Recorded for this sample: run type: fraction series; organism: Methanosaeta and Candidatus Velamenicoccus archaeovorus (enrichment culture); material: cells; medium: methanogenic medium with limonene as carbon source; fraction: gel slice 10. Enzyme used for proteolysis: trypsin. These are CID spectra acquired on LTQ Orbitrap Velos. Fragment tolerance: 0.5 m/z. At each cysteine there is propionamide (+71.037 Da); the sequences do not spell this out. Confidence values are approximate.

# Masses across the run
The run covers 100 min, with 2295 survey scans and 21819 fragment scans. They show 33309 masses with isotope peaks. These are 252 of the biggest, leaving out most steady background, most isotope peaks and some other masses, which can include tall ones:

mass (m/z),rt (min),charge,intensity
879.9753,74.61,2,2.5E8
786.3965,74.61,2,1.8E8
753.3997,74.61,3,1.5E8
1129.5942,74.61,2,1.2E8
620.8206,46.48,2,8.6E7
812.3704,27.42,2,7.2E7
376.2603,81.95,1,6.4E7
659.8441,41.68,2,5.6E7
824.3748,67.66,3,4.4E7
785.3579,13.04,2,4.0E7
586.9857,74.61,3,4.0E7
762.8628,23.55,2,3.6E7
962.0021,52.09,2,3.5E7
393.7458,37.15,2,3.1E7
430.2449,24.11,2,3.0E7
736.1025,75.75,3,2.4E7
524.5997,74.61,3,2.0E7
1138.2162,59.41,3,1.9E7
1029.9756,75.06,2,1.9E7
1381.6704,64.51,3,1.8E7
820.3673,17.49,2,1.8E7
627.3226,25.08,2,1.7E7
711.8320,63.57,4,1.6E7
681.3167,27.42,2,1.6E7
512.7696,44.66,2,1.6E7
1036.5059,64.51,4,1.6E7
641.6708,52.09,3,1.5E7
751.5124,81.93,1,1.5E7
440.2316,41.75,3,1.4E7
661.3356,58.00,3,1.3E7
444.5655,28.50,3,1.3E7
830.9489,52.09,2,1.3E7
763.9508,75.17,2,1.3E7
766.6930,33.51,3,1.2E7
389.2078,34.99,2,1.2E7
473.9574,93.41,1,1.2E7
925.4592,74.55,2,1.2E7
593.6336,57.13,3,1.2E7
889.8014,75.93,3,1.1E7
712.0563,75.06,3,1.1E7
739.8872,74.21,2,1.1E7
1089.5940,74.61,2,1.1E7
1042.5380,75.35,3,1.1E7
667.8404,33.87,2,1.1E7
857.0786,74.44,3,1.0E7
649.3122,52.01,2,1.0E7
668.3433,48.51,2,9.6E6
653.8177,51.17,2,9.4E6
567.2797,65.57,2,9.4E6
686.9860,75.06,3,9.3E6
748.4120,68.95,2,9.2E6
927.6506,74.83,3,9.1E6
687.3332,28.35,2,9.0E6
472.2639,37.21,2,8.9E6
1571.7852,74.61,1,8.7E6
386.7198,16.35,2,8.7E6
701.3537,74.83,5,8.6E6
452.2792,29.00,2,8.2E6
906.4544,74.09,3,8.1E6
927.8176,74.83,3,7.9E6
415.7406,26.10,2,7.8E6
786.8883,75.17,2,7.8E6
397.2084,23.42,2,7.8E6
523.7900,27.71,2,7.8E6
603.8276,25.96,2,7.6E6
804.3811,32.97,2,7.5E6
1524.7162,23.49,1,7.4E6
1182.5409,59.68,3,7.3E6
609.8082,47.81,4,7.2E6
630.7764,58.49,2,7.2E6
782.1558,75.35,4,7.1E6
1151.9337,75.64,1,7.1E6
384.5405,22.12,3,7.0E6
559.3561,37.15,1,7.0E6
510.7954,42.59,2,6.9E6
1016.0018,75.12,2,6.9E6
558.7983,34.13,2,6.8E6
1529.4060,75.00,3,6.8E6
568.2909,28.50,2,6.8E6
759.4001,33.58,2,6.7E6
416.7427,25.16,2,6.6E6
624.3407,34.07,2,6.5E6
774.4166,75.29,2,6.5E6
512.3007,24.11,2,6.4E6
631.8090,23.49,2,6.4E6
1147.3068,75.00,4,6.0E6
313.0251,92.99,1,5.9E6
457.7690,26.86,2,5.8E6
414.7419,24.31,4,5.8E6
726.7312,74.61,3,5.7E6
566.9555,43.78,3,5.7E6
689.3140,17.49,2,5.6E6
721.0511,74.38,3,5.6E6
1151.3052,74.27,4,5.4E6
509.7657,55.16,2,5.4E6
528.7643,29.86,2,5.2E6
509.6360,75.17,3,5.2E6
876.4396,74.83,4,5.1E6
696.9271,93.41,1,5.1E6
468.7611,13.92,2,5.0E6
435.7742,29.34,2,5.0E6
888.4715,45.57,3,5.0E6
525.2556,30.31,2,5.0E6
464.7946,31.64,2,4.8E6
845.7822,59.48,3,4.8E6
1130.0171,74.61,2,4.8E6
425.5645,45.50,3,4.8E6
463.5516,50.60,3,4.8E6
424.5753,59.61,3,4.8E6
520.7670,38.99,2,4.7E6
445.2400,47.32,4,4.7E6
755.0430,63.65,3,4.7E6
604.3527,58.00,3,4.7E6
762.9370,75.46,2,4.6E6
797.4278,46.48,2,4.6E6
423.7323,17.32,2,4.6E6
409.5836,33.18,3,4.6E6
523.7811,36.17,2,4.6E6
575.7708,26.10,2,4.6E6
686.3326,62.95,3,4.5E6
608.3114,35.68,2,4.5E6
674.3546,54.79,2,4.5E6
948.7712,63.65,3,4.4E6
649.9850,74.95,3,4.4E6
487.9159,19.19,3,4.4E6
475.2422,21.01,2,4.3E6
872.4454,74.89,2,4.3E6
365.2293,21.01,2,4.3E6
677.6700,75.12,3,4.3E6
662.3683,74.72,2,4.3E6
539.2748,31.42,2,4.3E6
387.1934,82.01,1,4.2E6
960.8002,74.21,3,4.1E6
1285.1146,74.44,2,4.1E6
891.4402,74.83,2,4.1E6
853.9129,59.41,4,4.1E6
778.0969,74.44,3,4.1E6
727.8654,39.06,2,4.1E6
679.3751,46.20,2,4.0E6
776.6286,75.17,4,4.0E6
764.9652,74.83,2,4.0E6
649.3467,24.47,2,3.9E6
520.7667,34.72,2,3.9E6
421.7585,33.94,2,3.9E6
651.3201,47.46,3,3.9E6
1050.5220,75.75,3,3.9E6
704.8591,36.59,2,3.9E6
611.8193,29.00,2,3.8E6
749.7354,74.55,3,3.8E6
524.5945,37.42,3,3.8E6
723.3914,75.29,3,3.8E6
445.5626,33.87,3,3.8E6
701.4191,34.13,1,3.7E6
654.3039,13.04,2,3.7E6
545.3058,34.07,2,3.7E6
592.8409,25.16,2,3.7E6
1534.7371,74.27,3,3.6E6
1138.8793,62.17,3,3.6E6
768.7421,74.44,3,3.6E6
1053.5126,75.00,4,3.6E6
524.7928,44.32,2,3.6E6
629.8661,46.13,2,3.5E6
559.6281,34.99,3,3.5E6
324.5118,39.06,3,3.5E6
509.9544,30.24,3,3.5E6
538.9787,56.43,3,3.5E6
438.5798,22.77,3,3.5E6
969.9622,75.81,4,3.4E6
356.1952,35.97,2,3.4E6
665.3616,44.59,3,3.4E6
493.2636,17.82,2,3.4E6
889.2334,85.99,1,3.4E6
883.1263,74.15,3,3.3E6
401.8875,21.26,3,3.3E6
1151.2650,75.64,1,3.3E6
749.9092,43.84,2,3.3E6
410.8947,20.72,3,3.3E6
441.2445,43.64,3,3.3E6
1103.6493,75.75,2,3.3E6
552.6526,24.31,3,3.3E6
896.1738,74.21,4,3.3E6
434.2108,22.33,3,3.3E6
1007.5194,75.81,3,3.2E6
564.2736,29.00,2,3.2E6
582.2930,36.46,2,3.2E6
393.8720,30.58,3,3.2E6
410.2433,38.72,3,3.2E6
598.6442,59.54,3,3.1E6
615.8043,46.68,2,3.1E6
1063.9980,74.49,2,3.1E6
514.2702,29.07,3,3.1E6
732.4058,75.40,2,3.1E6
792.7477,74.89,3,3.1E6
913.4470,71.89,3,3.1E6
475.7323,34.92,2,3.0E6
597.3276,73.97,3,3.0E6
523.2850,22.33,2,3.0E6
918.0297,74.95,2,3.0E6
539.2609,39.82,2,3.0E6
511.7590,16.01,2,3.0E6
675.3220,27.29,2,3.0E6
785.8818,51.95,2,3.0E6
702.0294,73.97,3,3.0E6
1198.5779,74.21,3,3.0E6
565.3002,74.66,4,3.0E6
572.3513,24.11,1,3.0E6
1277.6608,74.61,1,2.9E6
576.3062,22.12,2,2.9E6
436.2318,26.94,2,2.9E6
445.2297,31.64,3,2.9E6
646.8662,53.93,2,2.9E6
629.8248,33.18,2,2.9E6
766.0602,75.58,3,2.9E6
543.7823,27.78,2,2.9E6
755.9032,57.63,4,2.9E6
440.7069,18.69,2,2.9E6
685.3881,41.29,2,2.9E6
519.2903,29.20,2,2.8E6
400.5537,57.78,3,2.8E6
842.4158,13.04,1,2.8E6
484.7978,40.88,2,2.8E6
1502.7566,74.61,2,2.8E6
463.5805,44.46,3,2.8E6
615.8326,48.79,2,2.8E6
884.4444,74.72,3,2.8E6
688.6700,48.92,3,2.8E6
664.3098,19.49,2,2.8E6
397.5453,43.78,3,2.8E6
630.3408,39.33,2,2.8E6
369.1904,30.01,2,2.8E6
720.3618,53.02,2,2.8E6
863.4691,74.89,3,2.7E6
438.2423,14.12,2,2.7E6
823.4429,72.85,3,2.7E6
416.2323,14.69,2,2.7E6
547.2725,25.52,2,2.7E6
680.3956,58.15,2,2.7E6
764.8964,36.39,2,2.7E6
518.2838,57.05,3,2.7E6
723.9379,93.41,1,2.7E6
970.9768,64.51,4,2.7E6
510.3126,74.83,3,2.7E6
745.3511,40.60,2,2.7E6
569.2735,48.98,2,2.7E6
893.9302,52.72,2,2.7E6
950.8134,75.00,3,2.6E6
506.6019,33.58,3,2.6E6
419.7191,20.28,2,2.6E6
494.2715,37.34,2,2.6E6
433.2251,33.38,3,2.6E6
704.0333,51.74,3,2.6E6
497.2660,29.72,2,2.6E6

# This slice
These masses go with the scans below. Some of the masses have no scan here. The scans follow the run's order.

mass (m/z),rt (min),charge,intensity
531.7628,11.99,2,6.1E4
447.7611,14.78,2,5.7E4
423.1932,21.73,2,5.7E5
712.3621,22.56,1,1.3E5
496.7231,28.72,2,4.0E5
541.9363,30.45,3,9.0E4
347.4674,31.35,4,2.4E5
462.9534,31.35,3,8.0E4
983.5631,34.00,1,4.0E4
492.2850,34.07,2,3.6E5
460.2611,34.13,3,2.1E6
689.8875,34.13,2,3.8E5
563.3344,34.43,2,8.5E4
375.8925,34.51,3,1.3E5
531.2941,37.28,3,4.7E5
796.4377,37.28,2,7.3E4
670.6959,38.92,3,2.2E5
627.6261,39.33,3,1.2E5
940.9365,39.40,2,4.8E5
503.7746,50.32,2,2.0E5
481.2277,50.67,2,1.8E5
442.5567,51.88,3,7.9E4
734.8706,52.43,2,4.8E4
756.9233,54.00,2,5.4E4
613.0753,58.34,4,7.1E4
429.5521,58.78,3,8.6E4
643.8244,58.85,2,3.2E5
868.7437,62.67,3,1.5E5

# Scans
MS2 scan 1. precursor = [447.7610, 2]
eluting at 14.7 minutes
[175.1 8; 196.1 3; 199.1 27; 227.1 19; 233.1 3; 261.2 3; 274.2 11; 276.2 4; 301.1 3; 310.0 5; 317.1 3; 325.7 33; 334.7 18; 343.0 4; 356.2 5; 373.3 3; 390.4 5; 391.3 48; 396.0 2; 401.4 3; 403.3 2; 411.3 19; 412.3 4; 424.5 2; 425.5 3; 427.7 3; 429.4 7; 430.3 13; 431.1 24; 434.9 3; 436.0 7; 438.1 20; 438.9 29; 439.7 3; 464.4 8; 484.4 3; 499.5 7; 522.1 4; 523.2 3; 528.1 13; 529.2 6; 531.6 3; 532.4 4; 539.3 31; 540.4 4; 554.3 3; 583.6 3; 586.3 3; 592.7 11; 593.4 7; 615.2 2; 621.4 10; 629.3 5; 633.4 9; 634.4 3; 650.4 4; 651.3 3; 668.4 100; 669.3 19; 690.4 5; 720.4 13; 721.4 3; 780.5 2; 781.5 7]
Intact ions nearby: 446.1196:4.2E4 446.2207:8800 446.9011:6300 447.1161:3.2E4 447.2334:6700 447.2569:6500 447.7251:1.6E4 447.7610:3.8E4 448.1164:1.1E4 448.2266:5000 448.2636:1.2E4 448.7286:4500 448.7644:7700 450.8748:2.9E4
Identified fragments: 175.1 [y1 +R]; 274.2 [y2 +V]; 411.3 [y3 +H]; 539.3 [y4 +Q]; 668.4 [y5 +E]; 334.7 [y5^2]; 781.5 [y6 +L]; 391.3 [y6^2]; 227.1 [b2 +LL]; 356.2 [b3 +E]; 484.4 [b4 +Q]; 621.4 [b5 +H]; 720.4 [b6 +V]; 650.4 [y5-H2O]; 325.7 [y5-H2O^2]; 199.1 [a2]; 438.9 [precursor-H2O^2]; 412.3 [y3 M+1]; 540.4 [y4 M+1]; 669.3 [y5 M+1]; 721.4 [b6 M+1]
Peptide call: LLEQHVR (near certain)

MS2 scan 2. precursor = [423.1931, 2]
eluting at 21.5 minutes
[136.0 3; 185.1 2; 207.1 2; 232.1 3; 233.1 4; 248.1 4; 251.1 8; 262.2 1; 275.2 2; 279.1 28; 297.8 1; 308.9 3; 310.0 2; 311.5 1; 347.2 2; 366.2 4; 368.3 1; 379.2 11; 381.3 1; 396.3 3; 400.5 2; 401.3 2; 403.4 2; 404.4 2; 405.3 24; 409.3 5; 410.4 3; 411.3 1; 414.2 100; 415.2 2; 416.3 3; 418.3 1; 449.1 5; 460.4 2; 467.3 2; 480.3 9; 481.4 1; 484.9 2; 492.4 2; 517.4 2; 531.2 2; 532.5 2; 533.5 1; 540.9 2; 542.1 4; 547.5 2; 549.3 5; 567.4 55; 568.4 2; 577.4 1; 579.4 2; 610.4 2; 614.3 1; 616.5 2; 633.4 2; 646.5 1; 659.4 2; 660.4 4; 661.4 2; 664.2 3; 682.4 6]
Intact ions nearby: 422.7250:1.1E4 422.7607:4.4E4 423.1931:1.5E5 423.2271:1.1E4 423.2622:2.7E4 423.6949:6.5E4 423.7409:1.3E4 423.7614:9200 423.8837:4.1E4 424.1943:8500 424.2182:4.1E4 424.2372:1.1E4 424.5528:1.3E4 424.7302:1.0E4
Identified fragments: 232.1 [y2 +GR]; 379.2 [y3 +F]; 480.3 [y4 +T]; 567.4 [y5 +S]; 682.4 [y6 +D]; 279.1 [b2 +YD]; 366.2 [b3 +S]; 549.3 [y5-H2O]; 664.2 [y6-H2O]; 251.1 [a2]; 414.2 [precursor-H2O^2]; 481.4 [y4 M+1]; 568.4 [y5 M+1]
Peptide call: YDSTFGR (near certain)

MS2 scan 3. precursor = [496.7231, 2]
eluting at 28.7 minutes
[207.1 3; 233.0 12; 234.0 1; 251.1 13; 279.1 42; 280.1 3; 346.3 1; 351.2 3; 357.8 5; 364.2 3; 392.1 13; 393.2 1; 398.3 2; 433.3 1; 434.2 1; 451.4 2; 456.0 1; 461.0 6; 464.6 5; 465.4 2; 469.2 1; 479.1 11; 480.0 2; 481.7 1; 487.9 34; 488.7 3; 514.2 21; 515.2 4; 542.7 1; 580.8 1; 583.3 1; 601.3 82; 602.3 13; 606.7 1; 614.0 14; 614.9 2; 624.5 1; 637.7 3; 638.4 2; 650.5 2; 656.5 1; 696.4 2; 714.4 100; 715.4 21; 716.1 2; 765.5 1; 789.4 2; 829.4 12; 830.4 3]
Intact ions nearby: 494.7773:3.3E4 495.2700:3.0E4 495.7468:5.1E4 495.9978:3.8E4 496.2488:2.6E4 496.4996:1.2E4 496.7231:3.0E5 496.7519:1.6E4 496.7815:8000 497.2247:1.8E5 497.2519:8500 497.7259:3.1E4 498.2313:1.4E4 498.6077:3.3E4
Identified fragments: 351.2 [y3 +M[Oxidation]GK]; 514.2 [y4 +Y]; 601.3 [y5 +S]; 714.4 [y6 +I]; 357.8 [y6^2]; 829.4 [y7 +D]; 279.1 [b2 +YD]; 392.1 [b3 +I]; 479.1 [b4 +S]; 789.4 [b6 +YM[Oxidation]]; 251.1 [a2]; 364.2 [a3]; 487.9 [precursor-H2O^2]; 393.2 [b3 M+1]; 480.0 [b4 M+1]; 515.2 [y4 M+1]; 602.3 [y5 M+1]; 715.4 [y6 M+1]; 830.4 [y7 M+1]
Peptide call: YDISYM[Oxidation]GK (near certain)

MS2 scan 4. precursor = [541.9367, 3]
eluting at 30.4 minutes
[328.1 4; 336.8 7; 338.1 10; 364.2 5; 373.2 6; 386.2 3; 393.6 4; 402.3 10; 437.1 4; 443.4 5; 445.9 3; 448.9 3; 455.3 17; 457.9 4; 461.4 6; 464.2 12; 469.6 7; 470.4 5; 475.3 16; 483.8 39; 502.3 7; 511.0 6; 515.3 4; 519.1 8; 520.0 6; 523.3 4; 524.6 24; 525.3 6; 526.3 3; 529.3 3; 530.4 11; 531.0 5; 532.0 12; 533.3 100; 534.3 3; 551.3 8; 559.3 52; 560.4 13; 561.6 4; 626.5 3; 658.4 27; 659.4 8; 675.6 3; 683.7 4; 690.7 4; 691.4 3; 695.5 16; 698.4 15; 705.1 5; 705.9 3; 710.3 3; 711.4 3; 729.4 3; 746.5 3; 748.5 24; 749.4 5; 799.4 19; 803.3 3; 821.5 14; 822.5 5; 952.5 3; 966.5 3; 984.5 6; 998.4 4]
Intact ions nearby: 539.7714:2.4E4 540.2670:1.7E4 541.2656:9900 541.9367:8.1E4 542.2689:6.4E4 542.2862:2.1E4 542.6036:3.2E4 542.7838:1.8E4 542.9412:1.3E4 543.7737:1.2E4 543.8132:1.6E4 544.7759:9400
Identified fragments: 373.2 [y3 +VVR]; 502.3 [y4 +E]; 559.3 [y5 +G]; 658.4 [y6 +V]; 821.5 [y7 +Y]; 952.5 [y8 +M]; 748.5 [y12^2]; 803.3 [b6]; 966.5 [b7 +Y]; 483.8 [b7^2]; 533.3 [b8^2 +V]; 532.0 [y9-H2O^2]; 402.3 [b6^2 or y7-H2O^2]; 560.4 [y5 M+1]; 659.4 [y6 M+1]; 822.5 [y7 M+1]
Peptide call: KDYHQMYVGEVVR (near certain)

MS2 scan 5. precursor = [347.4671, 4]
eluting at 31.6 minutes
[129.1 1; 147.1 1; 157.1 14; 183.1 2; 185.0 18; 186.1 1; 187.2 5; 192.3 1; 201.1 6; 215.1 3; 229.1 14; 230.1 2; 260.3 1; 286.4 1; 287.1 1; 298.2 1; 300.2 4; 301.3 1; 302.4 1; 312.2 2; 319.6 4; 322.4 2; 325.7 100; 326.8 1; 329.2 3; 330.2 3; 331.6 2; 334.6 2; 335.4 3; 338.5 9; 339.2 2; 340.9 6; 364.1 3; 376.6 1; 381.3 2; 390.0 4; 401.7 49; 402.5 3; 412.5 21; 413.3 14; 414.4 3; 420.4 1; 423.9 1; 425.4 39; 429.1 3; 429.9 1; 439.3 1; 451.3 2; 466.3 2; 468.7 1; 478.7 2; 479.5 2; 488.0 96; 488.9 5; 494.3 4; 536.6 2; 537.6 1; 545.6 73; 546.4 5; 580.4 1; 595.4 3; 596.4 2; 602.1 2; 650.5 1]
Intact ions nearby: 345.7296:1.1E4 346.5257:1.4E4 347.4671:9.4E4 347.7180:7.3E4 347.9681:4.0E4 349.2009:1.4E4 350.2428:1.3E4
Identified fragments: 390.0 [y7^2]; 488.0 [y9^2 +PV]; 545.6 [y10^2 +D]; 401.7 [y11^3 +I]; 425.4 [y12^3 +A]; 185.0 [b2 +LA]; 157.1 [a2]; 325.7 [y6^2 or y9^3]
Peptide call: LAIDPVKPVGHLK (near certain)

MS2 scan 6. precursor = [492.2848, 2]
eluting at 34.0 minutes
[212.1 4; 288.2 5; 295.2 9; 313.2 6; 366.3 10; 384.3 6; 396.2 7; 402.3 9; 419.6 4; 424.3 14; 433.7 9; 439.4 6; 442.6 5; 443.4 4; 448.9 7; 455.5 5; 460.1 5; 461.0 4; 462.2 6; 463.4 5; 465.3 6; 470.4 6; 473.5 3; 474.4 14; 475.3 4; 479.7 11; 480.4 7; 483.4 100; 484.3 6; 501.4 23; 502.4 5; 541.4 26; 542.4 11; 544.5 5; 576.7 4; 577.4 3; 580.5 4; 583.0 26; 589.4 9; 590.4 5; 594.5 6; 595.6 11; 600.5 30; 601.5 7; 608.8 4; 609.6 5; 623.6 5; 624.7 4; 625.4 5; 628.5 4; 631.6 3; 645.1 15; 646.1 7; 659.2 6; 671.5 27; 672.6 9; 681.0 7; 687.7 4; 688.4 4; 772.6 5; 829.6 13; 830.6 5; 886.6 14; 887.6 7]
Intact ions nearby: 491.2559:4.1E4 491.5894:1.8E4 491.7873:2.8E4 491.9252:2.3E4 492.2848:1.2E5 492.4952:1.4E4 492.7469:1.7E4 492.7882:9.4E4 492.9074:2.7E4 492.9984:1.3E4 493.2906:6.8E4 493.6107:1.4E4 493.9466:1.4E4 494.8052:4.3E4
Identified fragments: 288.2 [y2 +LR]; 402.3 [y3 +N]; 501.4 [y4 +V]; 600.5 [y5 +V]; 671.5 [y6 +A]; 772.6 [y7 +T]; 829.6 [y8 +G]; 886.6 [y9 +G]; 212.1 [b3 +PGG]; 313.2 [b4 +T]; 384.3 [b5 +A]; 295.2 [b4-H2O]; 366.3 [b5-H2O]; 465.3 [b6-H2O]; 502.4 [y4 M+1]; 601.5 [y5 M+1]; 672.6 [y6 M+1]; 830.6 [y8 M+1]; 887.6 [y9 M+1]
Peptide call: PGGTAVVNLR (near certain)

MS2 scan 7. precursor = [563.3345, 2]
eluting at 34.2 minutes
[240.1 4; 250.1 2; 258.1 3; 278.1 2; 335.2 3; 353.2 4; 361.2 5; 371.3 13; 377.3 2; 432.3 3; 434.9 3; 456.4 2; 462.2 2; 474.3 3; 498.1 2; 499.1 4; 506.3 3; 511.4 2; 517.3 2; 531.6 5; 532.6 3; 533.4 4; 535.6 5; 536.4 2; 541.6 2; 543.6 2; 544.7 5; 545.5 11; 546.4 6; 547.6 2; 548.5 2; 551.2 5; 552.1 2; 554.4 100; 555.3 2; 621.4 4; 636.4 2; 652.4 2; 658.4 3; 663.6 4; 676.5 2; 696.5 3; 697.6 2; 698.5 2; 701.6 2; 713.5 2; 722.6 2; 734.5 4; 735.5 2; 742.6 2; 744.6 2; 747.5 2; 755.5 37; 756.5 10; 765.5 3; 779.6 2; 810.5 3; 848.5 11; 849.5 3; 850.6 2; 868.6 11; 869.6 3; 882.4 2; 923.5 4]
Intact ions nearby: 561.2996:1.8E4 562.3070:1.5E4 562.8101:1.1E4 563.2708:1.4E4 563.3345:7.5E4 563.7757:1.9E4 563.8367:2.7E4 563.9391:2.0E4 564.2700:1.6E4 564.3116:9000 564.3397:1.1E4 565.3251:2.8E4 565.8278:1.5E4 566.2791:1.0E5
Identified fragments: 361.2 [y3 +GER]; 432.3 [y4 +A]; 545.5 [y5 +L]; 658.4 [y6 +L]; 755.5 [y7 +P]; 868.6 [y8 +L]; 258.1 [b2 +EK]; 371.3 [b3 +L]; 765.5 [b7]; 240.1 [b2-H2O]; 353.2 [b3-H2O]; 554.4 [precursor-H2O^2]; 756.5 [y7 M+1]; 869.6 [y8 M+1]
Peptide call: EKLPLLAGER (near certain)

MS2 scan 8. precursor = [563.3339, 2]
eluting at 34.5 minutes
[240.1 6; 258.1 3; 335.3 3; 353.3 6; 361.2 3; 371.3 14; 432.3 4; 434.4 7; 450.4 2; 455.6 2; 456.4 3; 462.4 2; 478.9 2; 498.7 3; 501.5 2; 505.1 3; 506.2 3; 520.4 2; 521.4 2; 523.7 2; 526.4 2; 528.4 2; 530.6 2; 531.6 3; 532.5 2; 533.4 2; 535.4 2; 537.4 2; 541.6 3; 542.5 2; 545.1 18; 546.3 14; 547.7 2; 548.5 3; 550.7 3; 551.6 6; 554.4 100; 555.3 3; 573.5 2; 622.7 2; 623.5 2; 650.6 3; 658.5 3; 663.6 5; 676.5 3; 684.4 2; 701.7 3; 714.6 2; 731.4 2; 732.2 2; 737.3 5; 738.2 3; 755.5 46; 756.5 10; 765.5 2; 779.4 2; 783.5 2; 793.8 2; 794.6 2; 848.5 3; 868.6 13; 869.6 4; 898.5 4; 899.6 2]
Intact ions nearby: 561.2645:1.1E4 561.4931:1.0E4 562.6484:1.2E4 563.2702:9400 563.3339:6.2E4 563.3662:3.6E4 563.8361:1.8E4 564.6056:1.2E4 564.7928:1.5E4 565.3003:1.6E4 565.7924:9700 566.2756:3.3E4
The same precursor as scan 7 and at about the same time. The peaks in common include scan 7's b3, b7, y3, y4, y6, y7 and y8.
Identified fragments: 361.2 [y3 +GER]; 432.3 [y4 +A]; 658.5 [y6 +LL]; 755.5 [y7 +P]; 868.6 [y8 +L]; 371.3 [b3 +EKL]; 765.5 [b7]; 240.1 [b2-H2O]; 353.3 [b3-H2O]; 676.5 [b6-H2O]; 794.6 [a8]; 554.4 [precursor-H2O^2]; 756.5 [y7 M+1]; 869.6 [y8 M+1]
Peptide call: EKLPLLAGER (near certain)

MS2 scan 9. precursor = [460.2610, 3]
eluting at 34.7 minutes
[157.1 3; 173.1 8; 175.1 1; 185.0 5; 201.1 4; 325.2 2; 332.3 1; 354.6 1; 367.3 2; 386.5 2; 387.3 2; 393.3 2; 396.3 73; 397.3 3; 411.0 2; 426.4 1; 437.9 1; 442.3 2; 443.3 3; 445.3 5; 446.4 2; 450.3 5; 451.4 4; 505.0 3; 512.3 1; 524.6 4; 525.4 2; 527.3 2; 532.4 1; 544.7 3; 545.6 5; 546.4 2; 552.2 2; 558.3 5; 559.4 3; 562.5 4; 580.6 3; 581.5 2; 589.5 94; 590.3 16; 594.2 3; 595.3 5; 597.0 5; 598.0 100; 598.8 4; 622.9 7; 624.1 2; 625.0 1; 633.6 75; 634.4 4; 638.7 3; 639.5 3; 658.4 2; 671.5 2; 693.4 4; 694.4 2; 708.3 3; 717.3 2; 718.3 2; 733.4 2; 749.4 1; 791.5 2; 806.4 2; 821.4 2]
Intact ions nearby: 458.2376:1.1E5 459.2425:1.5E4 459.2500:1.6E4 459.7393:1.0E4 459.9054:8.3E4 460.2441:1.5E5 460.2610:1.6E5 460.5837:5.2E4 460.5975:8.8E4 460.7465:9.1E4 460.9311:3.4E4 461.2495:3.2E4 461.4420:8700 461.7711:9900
Identified fragments: 445.3 [y4]; 558.3 [y5 +I]; 505.0 [y9^2]; 598.0 [y11^2 +AD]; 633.6 [y12^2 +A]; 185.0 [b2 +IA]; 708.3 [b7]; 821.4 [b8 +I]; 201.1 [y2-NH3]; 157.1 [a2]; 446.4 [y4 M+1]
Peptide call: IAADHAEIILNAK (near certain)

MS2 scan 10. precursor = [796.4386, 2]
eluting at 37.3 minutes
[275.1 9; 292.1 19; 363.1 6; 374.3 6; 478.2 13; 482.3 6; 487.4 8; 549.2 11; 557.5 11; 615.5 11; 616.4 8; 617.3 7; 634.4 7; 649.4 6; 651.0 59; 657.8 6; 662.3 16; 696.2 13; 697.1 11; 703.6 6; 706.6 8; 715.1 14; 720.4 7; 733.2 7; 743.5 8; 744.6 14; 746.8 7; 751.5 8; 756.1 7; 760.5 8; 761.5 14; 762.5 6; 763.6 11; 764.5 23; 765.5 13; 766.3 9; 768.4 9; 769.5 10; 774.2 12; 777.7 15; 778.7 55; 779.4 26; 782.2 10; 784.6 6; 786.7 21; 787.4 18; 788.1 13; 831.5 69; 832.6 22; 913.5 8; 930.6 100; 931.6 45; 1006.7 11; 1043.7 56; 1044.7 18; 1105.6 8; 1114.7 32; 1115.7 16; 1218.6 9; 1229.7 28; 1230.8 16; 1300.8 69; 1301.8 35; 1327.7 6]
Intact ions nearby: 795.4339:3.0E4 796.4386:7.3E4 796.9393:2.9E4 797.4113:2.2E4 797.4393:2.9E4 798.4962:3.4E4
Identified fragments: 374.3 [y3 +VKK]; 487.4 [y4 +I]; 616.4 [y5 +E]; 744.6 [y6 +Q]; 831.5 [y7 +S]; 930.6 [y8 +V]; 1043.7 [y9 +I]; 1114.7 [y10 +A]; 1229.7 [y11 +D]; 615.5 [y11^2]; 1300.8 [y12 +A]; 651.0 [y12^2]; 715.1 [y13^2 +Q]; 292.1 [b2 +YQ]; 363.1 [b3 +A]; 478.2 [b4 +D]; 549.2 [b5 +A]; 662.3 [b6 +I]; 761.5 [b7 +V]; 1105.6 [b10 +SQE]; 1218.6 [b11 +I]; 913.5 [y8-NH3]; 275.1 [b2-NH3]; 634.4 [a6]; 787.4 [precursor-H2O^2]; 762.5 [b7 M+1]; 832.6 [y7 M+1]; 931.6 [y8 M+1]; 1044.7 [y9 M+1]; 1115.7 [y10 M+1]; 1230.8 [y11 M+1]; 1301.8 [y12 M+1]
Peptide call: YQADAIVSQEIVKK (near certain)

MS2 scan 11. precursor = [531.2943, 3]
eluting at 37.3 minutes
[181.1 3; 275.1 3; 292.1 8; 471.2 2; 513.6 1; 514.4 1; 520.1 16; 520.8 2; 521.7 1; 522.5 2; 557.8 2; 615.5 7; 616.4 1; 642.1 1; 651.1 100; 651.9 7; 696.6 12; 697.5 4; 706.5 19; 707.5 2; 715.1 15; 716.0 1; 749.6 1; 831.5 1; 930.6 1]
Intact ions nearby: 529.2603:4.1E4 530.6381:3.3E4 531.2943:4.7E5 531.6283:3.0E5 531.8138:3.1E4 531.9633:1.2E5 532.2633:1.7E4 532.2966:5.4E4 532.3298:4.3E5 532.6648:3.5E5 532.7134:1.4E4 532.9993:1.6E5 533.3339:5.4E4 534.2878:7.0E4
The same neutral mass as scan 10, in a different charge state and at about the same time. Recurring here: that scan's b2, y7, y8, y11^2, y12^2 and y13^2.
Identified fragments: 831.5 [y7]; 930.6 [y8 +V]; 522.5 [y9^2 +I]; 615.5 [y11^2 +DA]; 651.1 [y12^2 +A]; 715.1 [y13^2 +Q]; 292.1 [b2 +YQ]
Peptide call: YQADAIVSQEIVKK (near certain)

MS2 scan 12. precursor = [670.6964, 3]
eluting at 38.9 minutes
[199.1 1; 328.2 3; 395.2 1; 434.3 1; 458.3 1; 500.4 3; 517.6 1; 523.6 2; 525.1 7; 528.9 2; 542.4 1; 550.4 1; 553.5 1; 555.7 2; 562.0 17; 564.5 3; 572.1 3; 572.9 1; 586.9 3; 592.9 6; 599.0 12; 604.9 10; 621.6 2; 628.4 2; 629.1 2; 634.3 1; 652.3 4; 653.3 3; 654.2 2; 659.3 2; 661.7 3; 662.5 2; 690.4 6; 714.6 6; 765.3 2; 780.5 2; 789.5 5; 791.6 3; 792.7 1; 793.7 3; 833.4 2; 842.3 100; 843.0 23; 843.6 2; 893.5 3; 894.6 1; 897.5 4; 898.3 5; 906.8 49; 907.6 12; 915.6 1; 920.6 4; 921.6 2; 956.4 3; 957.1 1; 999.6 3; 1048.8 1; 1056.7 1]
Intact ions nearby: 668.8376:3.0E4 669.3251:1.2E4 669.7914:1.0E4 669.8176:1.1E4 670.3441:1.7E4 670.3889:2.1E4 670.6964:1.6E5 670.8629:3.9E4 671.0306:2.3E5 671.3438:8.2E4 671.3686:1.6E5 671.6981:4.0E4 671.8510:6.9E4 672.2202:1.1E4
Identified fragments: 572.1 [y10^2]; 628.4 [y11^2 +I]; 714.6 [y13^2 +TA]; 793.7 [y15^2 +GT]; 842.3 [y16^2 +P]; 562.0 [y16^3]; 906.8 [y17^2 +E]; 604.9 [y17^3]; 328.2 [b3 +VVE]; 599.0 [y17-H2O^3]
Peptide call: VVEPGTTAIQVPGKEDIEK (near certain)

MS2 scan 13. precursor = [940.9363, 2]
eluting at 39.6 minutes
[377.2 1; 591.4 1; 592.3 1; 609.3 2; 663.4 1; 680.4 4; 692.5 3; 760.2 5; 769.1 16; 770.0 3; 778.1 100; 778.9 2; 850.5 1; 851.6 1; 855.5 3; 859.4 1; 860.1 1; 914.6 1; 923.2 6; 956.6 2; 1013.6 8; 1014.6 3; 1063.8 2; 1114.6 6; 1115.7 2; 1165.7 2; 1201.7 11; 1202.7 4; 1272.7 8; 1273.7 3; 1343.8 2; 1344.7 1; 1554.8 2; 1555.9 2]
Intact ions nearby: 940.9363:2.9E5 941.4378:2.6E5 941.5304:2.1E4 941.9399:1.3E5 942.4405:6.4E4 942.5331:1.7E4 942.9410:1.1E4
Identified fragments: 377.2 [y3 +SDR]; 692.5 [y6 +TTL]; 855.5 [y7 +Y]; 956.6 [y8 +T]; 1013.6 [y9 +G]; 1114.6 [y10 +T]; 1201.7 [y11 +S]; 1343.8 [y13 +AA]; 1554.8 [y15 +PN]; 778.1 [y15^2]; 609.3 [b5]; 680.4 [b6 +A]; 769.1 [y15-H2O^2]; 663.4 [b6-NH3]; 850.5 [b8-H2O]; 1014.6 [y9 M+1]; 1115.7 [y10 M+1]; 1202.7 [y11 M+1]; 1344.7 [y13 M+1]; 1555.9 [y15 M+1]
Peptide call: YYPNAASTGTYTTLSDR (near certain)

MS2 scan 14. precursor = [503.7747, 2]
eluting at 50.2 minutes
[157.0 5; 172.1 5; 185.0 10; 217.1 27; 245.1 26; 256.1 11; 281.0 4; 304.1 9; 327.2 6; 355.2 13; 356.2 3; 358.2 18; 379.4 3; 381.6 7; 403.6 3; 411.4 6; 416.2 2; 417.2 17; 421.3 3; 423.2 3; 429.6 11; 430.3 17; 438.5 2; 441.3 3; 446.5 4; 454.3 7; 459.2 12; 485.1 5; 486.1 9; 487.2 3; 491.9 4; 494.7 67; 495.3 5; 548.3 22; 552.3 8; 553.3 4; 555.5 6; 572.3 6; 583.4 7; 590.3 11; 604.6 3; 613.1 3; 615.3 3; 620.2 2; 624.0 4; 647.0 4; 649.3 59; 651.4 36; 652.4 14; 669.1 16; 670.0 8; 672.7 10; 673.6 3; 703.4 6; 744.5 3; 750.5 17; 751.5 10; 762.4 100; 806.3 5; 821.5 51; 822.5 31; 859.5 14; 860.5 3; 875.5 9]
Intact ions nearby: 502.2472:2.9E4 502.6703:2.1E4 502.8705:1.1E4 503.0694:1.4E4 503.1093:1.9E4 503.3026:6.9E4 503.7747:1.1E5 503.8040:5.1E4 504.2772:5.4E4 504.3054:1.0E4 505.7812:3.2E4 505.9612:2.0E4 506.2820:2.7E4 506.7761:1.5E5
Identified fragments: 304.1 [y2 +RE]; 417.2 [y3 +I]; 548.3 [y4 +M]; 649.3 [y5 +T]; 762.4 [y6 +L]; 381.6 [y6^2]; 875.5 [y7 +L]; 245.1 [b2 +ML]; 358.2 [b3 +L]; 459.2 [b4 +T]; 590.3 [b5 +M]; 703.4 [b6 +I]; 859.5 [b7 +R]; 430.3 [b7^2]; 441.3 [b4-H2O]; 572.3 [b5-H2O]; 217.1 [a2]; 494.7 [precursor-H2O^2]; 860.5 [b7 M+1]
Peptide call: MLLTMIRE (near certain)

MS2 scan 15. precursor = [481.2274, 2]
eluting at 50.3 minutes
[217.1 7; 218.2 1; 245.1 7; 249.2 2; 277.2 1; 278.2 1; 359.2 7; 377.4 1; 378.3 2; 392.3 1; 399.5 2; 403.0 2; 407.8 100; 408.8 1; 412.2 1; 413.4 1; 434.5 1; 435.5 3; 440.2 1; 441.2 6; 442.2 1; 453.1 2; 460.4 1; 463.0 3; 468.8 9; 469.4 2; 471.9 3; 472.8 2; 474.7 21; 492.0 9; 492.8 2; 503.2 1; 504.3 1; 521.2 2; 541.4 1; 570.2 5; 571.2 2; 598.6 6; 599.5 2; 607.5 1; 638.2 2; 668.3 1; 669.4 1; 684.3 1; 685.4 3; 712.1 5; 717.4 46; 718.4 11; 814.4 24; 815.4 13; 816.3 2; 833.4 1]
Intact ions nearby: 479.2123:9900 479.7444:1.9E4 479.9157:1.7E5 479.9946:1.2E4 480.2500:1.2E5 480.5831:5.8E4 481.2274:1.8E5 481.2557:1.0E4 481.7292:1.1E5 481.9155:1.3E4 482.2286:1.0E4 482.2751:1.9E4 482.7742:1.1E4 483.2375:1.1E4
Identified fragments: 441.2 [y3 +YMK]; 570.2 [y4 +E]; 717.4 [y5 +F]; 359.2 [y5^2]; 814.4 [y6 +P]; 407.8 [y6^2]; 245.1 [b2 +FP]; 521.2 [b4 +FE]; 217.1 [a2]; 442.2 [y3 M+1]; 571.2 [y4 M+1]; 718.4 [y5 M+1]
Peptide call: FPFEYMK (near certain)

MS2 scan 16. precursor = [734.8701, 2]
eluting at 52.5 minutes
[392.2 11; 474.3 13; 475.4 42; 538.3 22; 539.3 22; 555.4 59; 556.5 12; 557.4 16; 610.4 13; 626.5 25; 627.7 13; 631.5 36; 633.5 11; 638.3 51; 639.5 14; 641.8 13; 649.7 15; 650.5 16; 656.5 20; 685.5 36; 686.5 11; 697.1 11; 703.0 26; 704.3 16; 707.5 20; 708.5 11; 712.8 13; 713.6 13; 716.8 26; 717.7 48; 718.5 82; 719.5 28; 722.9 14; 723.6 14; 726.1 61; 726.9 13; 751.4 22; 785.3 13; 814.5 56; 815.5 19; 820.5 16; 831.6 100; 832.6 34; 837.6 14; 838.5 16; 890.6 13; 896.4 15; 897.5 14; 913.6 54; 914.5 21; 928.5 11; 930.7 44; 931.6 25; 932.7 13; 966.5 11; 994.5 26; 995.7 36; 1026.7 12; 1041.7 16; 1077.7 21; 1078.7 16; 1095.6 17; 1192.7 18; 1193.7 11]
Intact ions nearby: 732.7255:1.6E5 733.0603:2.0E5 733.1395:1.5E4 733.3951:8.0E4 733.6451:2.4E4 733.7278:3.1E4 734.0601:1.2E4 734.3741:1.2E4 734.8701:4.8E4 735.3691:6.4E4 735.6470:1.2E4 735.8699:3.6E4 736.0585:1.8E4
Identified fragments: 475.4 [y4]; 631.5 [y6 +GV]; 718.5 [y7 +S]; 831.6 [y8 +I]; 930.7 [y9 +V]; 1077.7 [y10 +F]; 1192.7 [y11 +D]; 392.2 [b3 +M[Oxidation]ED]; 539.3 [b4 +F]; 638.3 [b5 +V]; 751.4 [b6 +I]; 838.5 [b7 +S]; 994.5 [b9 +GV]; 1095.6 [b10 +T]; 557.4 [y5-NH3]; 820.5 [b7-H2O]; 610.4 [a5]; 726.1 [precursor-H2O^2]; 639.5 [b5 M+1]; 719.5 [y7 M+1]; 832.6 [y8 M+1]; 931.6 [y9 M+1]; 1078.7 [y10 M+1]; 1193.7 [y11 M+1]
Peptide call: M[Oxidation]EDFVISGVTLNK (near certain)

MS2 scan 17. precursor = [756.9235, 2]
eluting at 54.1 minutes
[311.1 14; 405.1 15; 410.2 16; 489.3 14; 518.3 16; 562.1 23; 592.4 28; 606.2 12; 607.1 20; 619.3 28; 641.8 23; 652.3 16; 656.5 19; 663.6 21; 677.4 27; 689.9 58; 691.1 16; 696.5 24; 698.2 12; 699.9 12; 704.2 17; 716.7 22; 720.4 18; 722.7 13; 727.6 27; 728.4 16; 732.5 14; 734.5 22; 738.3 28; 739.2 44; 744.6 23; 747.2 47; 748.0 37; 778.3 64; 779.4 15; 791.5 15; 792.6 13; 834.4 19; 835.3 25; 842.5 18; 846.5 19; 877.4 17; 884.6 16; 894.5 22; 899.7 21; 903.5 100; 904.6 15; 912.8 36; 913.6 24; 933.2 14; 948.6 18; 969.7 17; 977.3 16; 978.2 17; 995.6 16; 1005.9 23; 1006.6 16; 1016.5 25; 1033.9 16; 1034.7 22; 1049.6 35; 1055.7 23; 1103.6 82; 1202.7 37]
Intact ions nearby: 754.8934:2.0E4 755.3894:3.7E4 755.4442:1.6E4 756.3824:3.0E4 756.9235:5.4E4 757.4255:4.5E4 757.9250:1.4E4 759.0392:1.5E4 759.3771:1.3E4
Identified fragments: 405.1 [y5]; 518.3 [y6 +L]; 619.3 [y7 +T]; 732.5 [y8 +I]; 846.5 [y9 +N]; 903.5 [y10 +G]; 1016.5 [y11 +I]; 1103.6 [y12 +S]; 1202.7 [y13 +V]; 699.9 [y15^2 +PV]; 311.1 [b3 +NPV]; 410.2 [b4 +V]; 894.5 [b9]; 995.6 [b10 +T]; 592.4 [b6-H2O]; 904.6 [y10 M+1]
Peptide call: NPVVSIGNITLGGSGK (near certain)

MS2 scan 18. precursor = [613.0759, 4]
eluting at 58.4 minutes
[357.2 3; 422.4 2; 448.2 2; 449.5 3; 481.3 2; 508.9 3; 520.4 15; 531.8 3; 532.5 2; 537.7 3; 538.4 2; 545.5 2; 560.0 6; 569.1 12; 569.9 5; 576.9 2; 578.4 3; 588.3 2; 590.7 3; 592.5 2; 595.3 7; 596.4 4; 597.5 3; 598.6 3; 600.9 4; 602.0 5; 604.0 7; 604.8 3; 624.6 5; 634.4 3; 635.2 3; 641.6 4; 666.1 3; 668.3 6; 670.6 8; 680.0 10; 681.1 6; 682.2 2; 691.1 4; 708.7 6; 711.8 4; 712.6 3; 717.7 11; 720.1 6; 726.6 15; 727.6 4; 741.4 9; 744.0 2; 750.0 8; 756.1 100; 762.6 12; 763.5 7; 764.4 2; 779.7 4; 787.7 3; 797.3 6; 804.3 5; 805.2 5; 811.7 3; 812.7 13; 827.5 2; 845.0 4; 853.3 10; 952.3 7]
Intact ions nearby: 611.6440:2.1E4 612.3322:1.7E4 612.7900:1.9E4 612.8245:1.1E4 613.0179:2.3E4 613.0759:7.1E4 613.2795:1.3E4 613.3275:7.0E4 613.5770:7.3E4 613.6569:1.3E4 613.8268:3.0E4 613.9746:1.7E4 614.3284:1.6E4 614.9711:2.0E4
Identified fragments: nothing assigned
Peptide call: no peptide assigned

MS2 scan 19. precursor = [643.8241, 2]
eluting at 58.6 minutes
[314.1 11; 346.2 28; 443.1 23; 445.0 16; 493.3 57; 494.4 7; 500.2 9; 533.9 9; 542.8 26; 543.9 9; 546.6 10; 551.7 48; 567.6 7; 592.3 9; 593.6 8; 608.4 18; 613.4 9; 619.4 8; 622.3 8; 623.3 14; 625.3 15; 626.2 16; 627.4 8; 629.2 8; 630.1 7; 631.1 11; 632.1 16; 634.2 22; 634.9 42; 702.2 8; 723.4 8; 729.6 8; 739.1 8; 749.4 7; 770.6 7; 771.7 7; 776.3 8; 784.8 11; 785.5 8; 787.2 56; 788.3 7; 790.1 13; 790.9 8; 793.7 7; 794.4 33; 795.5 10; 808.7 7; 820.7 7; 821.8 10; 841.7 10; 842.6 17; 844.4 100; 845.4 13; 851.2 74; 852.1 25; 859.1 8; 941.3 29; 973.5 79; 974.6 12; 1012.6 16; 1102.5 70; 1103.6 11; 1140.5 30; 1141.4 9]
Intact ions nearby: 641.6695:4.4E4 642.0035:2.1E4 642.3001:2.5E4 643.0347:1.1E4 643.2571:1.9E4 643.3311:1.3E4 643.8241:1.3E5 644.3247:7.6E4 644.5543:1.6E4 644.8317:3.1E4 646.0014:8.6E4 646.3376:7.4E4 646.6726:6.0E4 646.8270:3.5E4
Identified fragments: 346.2 [y3 +AQK]; 493.3 [y4 +F]; 844.4 [y7 +GFF]; 973.5 [y8 +E]; 1102.5 [y9 +E]; 551.7 [y9^2]; 608.4 [y10^2 +L]; 314.1 [b3 +ALE]; 443.1 [b4 +E]; 500.2 [b5 +G]; 794.4 [b7 +FF]; 941.3 [b8 +F]; 1012.6 [b9 +A]; 1140.5 [b10 +Q]; 623.3 [y5-NH3]; 629.2 [b6-H2O]; 776.3 [b7-H2O]; 634.9 [precursor-H2O^2]; 494.4 [y4 M+1]; 795.5 [b7 M+1]; 845.4 [y7 M+1]; 974.6 [y8 M+1]; 1103.6 [y9 M+1]; 1141.4 [b10 M+1]
Peptide call: ALEEGFFFAQK (near certain)

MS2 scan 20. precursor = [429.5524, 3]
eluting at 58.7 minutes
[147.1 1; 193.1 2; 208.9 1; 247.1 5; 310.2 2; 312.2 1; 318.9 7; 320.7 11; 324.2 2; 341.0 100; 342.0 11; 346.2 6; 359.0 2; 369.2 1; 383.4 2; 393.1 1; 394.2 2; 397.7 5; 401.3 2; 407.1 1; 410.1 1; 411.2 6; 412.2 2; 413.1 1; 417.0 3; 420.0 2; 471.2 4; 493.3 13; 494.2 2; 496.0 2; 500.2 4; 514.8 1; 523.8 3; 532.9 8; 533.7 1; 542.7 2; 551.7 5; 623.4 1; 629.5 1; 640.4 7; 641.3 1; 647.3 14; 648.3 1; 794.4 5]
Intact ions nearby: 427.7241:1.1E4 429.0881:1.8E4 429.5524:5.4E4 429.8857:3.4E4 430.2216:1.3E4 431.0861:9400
Same neutral mass as scan 19, at another charge and at about the same time. Shared peaks include scan 19's b5, b7, y3, y4 and y9^2.
Identified fragments: 346.2 [y3 +AQK]; 493.3 [y4 +F]; 247.1 [y4^2]; 640.4 [y5 +F]; 320.7 [y5^2]; 551.7 [y9^2]; 500.2 [b5]; 647.3 [b6 +F]; 794.4 [b7 +F]; 397.7 [b7^2]; 471.2 [b8^2 +F]; 494.2 [y4 M+1]; 641.3 [y5 M+1]; 648.3 [b6 M+1]
Peptide call: ALEEGFFFAQK (near certain)

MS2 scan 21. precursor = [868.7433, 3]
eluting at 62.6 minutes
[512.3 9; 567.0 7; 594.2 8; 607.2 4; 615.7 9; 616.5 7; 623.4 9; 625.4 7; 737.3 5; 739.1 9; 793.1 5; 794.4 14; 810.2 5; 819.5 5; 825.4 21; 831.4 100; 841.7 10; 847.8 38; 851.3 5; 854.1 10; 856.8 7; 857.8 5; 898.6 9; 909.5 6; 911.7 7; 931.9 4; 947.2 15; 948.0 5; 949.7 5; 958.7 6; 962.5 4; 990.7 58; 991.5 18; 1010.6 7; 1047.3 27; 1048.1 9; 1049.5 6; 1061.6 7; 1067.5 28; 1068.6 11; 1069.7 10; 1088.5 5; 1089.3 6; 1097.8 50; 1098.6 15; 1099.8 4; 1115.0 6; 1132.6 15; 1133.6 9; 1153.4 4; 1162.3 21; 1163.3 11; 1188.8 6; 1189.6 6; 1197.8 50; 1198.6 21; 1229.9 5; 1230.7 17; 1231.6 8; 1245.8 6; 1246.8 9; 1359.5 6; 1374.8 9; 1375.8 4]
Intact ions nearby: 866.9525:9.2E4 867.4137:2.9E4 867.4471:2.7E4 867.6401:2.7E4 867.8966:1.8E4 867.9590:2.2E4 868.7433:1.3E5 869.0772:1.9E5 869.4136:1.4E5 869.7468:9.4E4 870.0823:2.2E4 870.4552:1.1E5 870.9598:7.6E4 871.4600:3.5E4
Identified fragments: 594.2 [y4]; 794.4 [y6 +SL]; 909.5 [y7 +D]; 1010.6 [y8 +T]; 1067.5 [y9 +G]; 1230.7 [y10 +Y]; 615.7 [y10^2]; 854.1 [y14^2]; 911.7 [y15^2 +D]; 947.2 [y16^2 +A]; 990.7 [y17^2 +S]; 1047.3 [y18^2 +I]; 1097.8 [y19^2 +T]; 1162.3 [y20^2 +E]; 1197.8 [y21^2 +A]; 831.4 [y22^3 +P]; 512.3 [b5]; 625.4 [b6 +I]; 898.6 [b9 +SAD]; 1061.6 [b10 +Y]; 1132.6 [b11 +A]; 567.0 [b11^2]; 1245.8 [b12 +L]; 623.4 [b12^2]; 1374.8 [b13 +E]; 949.7 [b18^2]; 1049.5 [y9-H2O]; 1068.6 [y9 M+1]; 1133.6 [b11 M+1]; 1231.6 [y10 M+1]; 1375.8 [b13 M+1]
Peptide call: LPAETISADYALEYGTDSLYM[Oxidation]HK (near certain)

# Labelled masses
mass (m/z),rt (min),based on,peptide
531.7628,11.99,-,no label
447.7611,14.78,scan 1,LLEQHVR
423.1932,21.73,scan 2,YDSTFGR
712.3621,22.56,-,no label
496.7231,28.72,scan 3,YDISYM[Oxidation]GK
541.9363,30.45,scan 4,KDYHQMYVGEVVR
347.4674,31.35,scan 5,LAIDPVKPVGHLK
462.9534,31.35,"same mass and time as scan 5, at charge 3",LAIDPVKPVGHLK
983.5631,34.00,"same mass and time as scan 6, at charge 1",PGGTAVVNLR
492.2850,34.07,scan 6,PGGTAVVNLR
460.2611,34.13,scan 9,IAADHAEIILNAK
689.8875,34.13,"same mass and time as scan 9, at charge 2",IAADHAEIILNAK
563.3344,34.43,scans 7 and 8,EKLPLLAGER
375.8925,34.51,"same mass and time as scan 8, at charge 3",EKLPLLAGER
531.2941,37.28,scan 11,YQADAIVSQEIVKK
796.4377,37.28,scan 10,YQADAIVSQEIVKK
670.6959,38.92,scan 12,VVEPGTTAIQVPGKEDIEK
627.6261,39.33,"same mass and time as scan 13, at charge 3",YYPNAASTGTYTTLSDR
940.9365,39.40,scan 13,YYPNAASTGTYTTLSDR
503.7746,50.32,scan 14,MLLTMIRE
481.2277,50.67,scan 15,FPFEYMK
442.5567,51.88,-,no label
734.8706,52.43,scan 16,M[Oxidation]EDFVISGVTLNK
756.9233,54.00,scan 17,NPVVSIGNITLGGSGK
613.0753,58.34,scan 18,no label
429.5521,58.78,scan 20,ALEEGFFFAQK
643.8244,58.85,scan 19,ALEEGFFFAQK
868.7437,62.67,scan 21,LPAETISADYALEYGTDSLYM[Oxidation]HK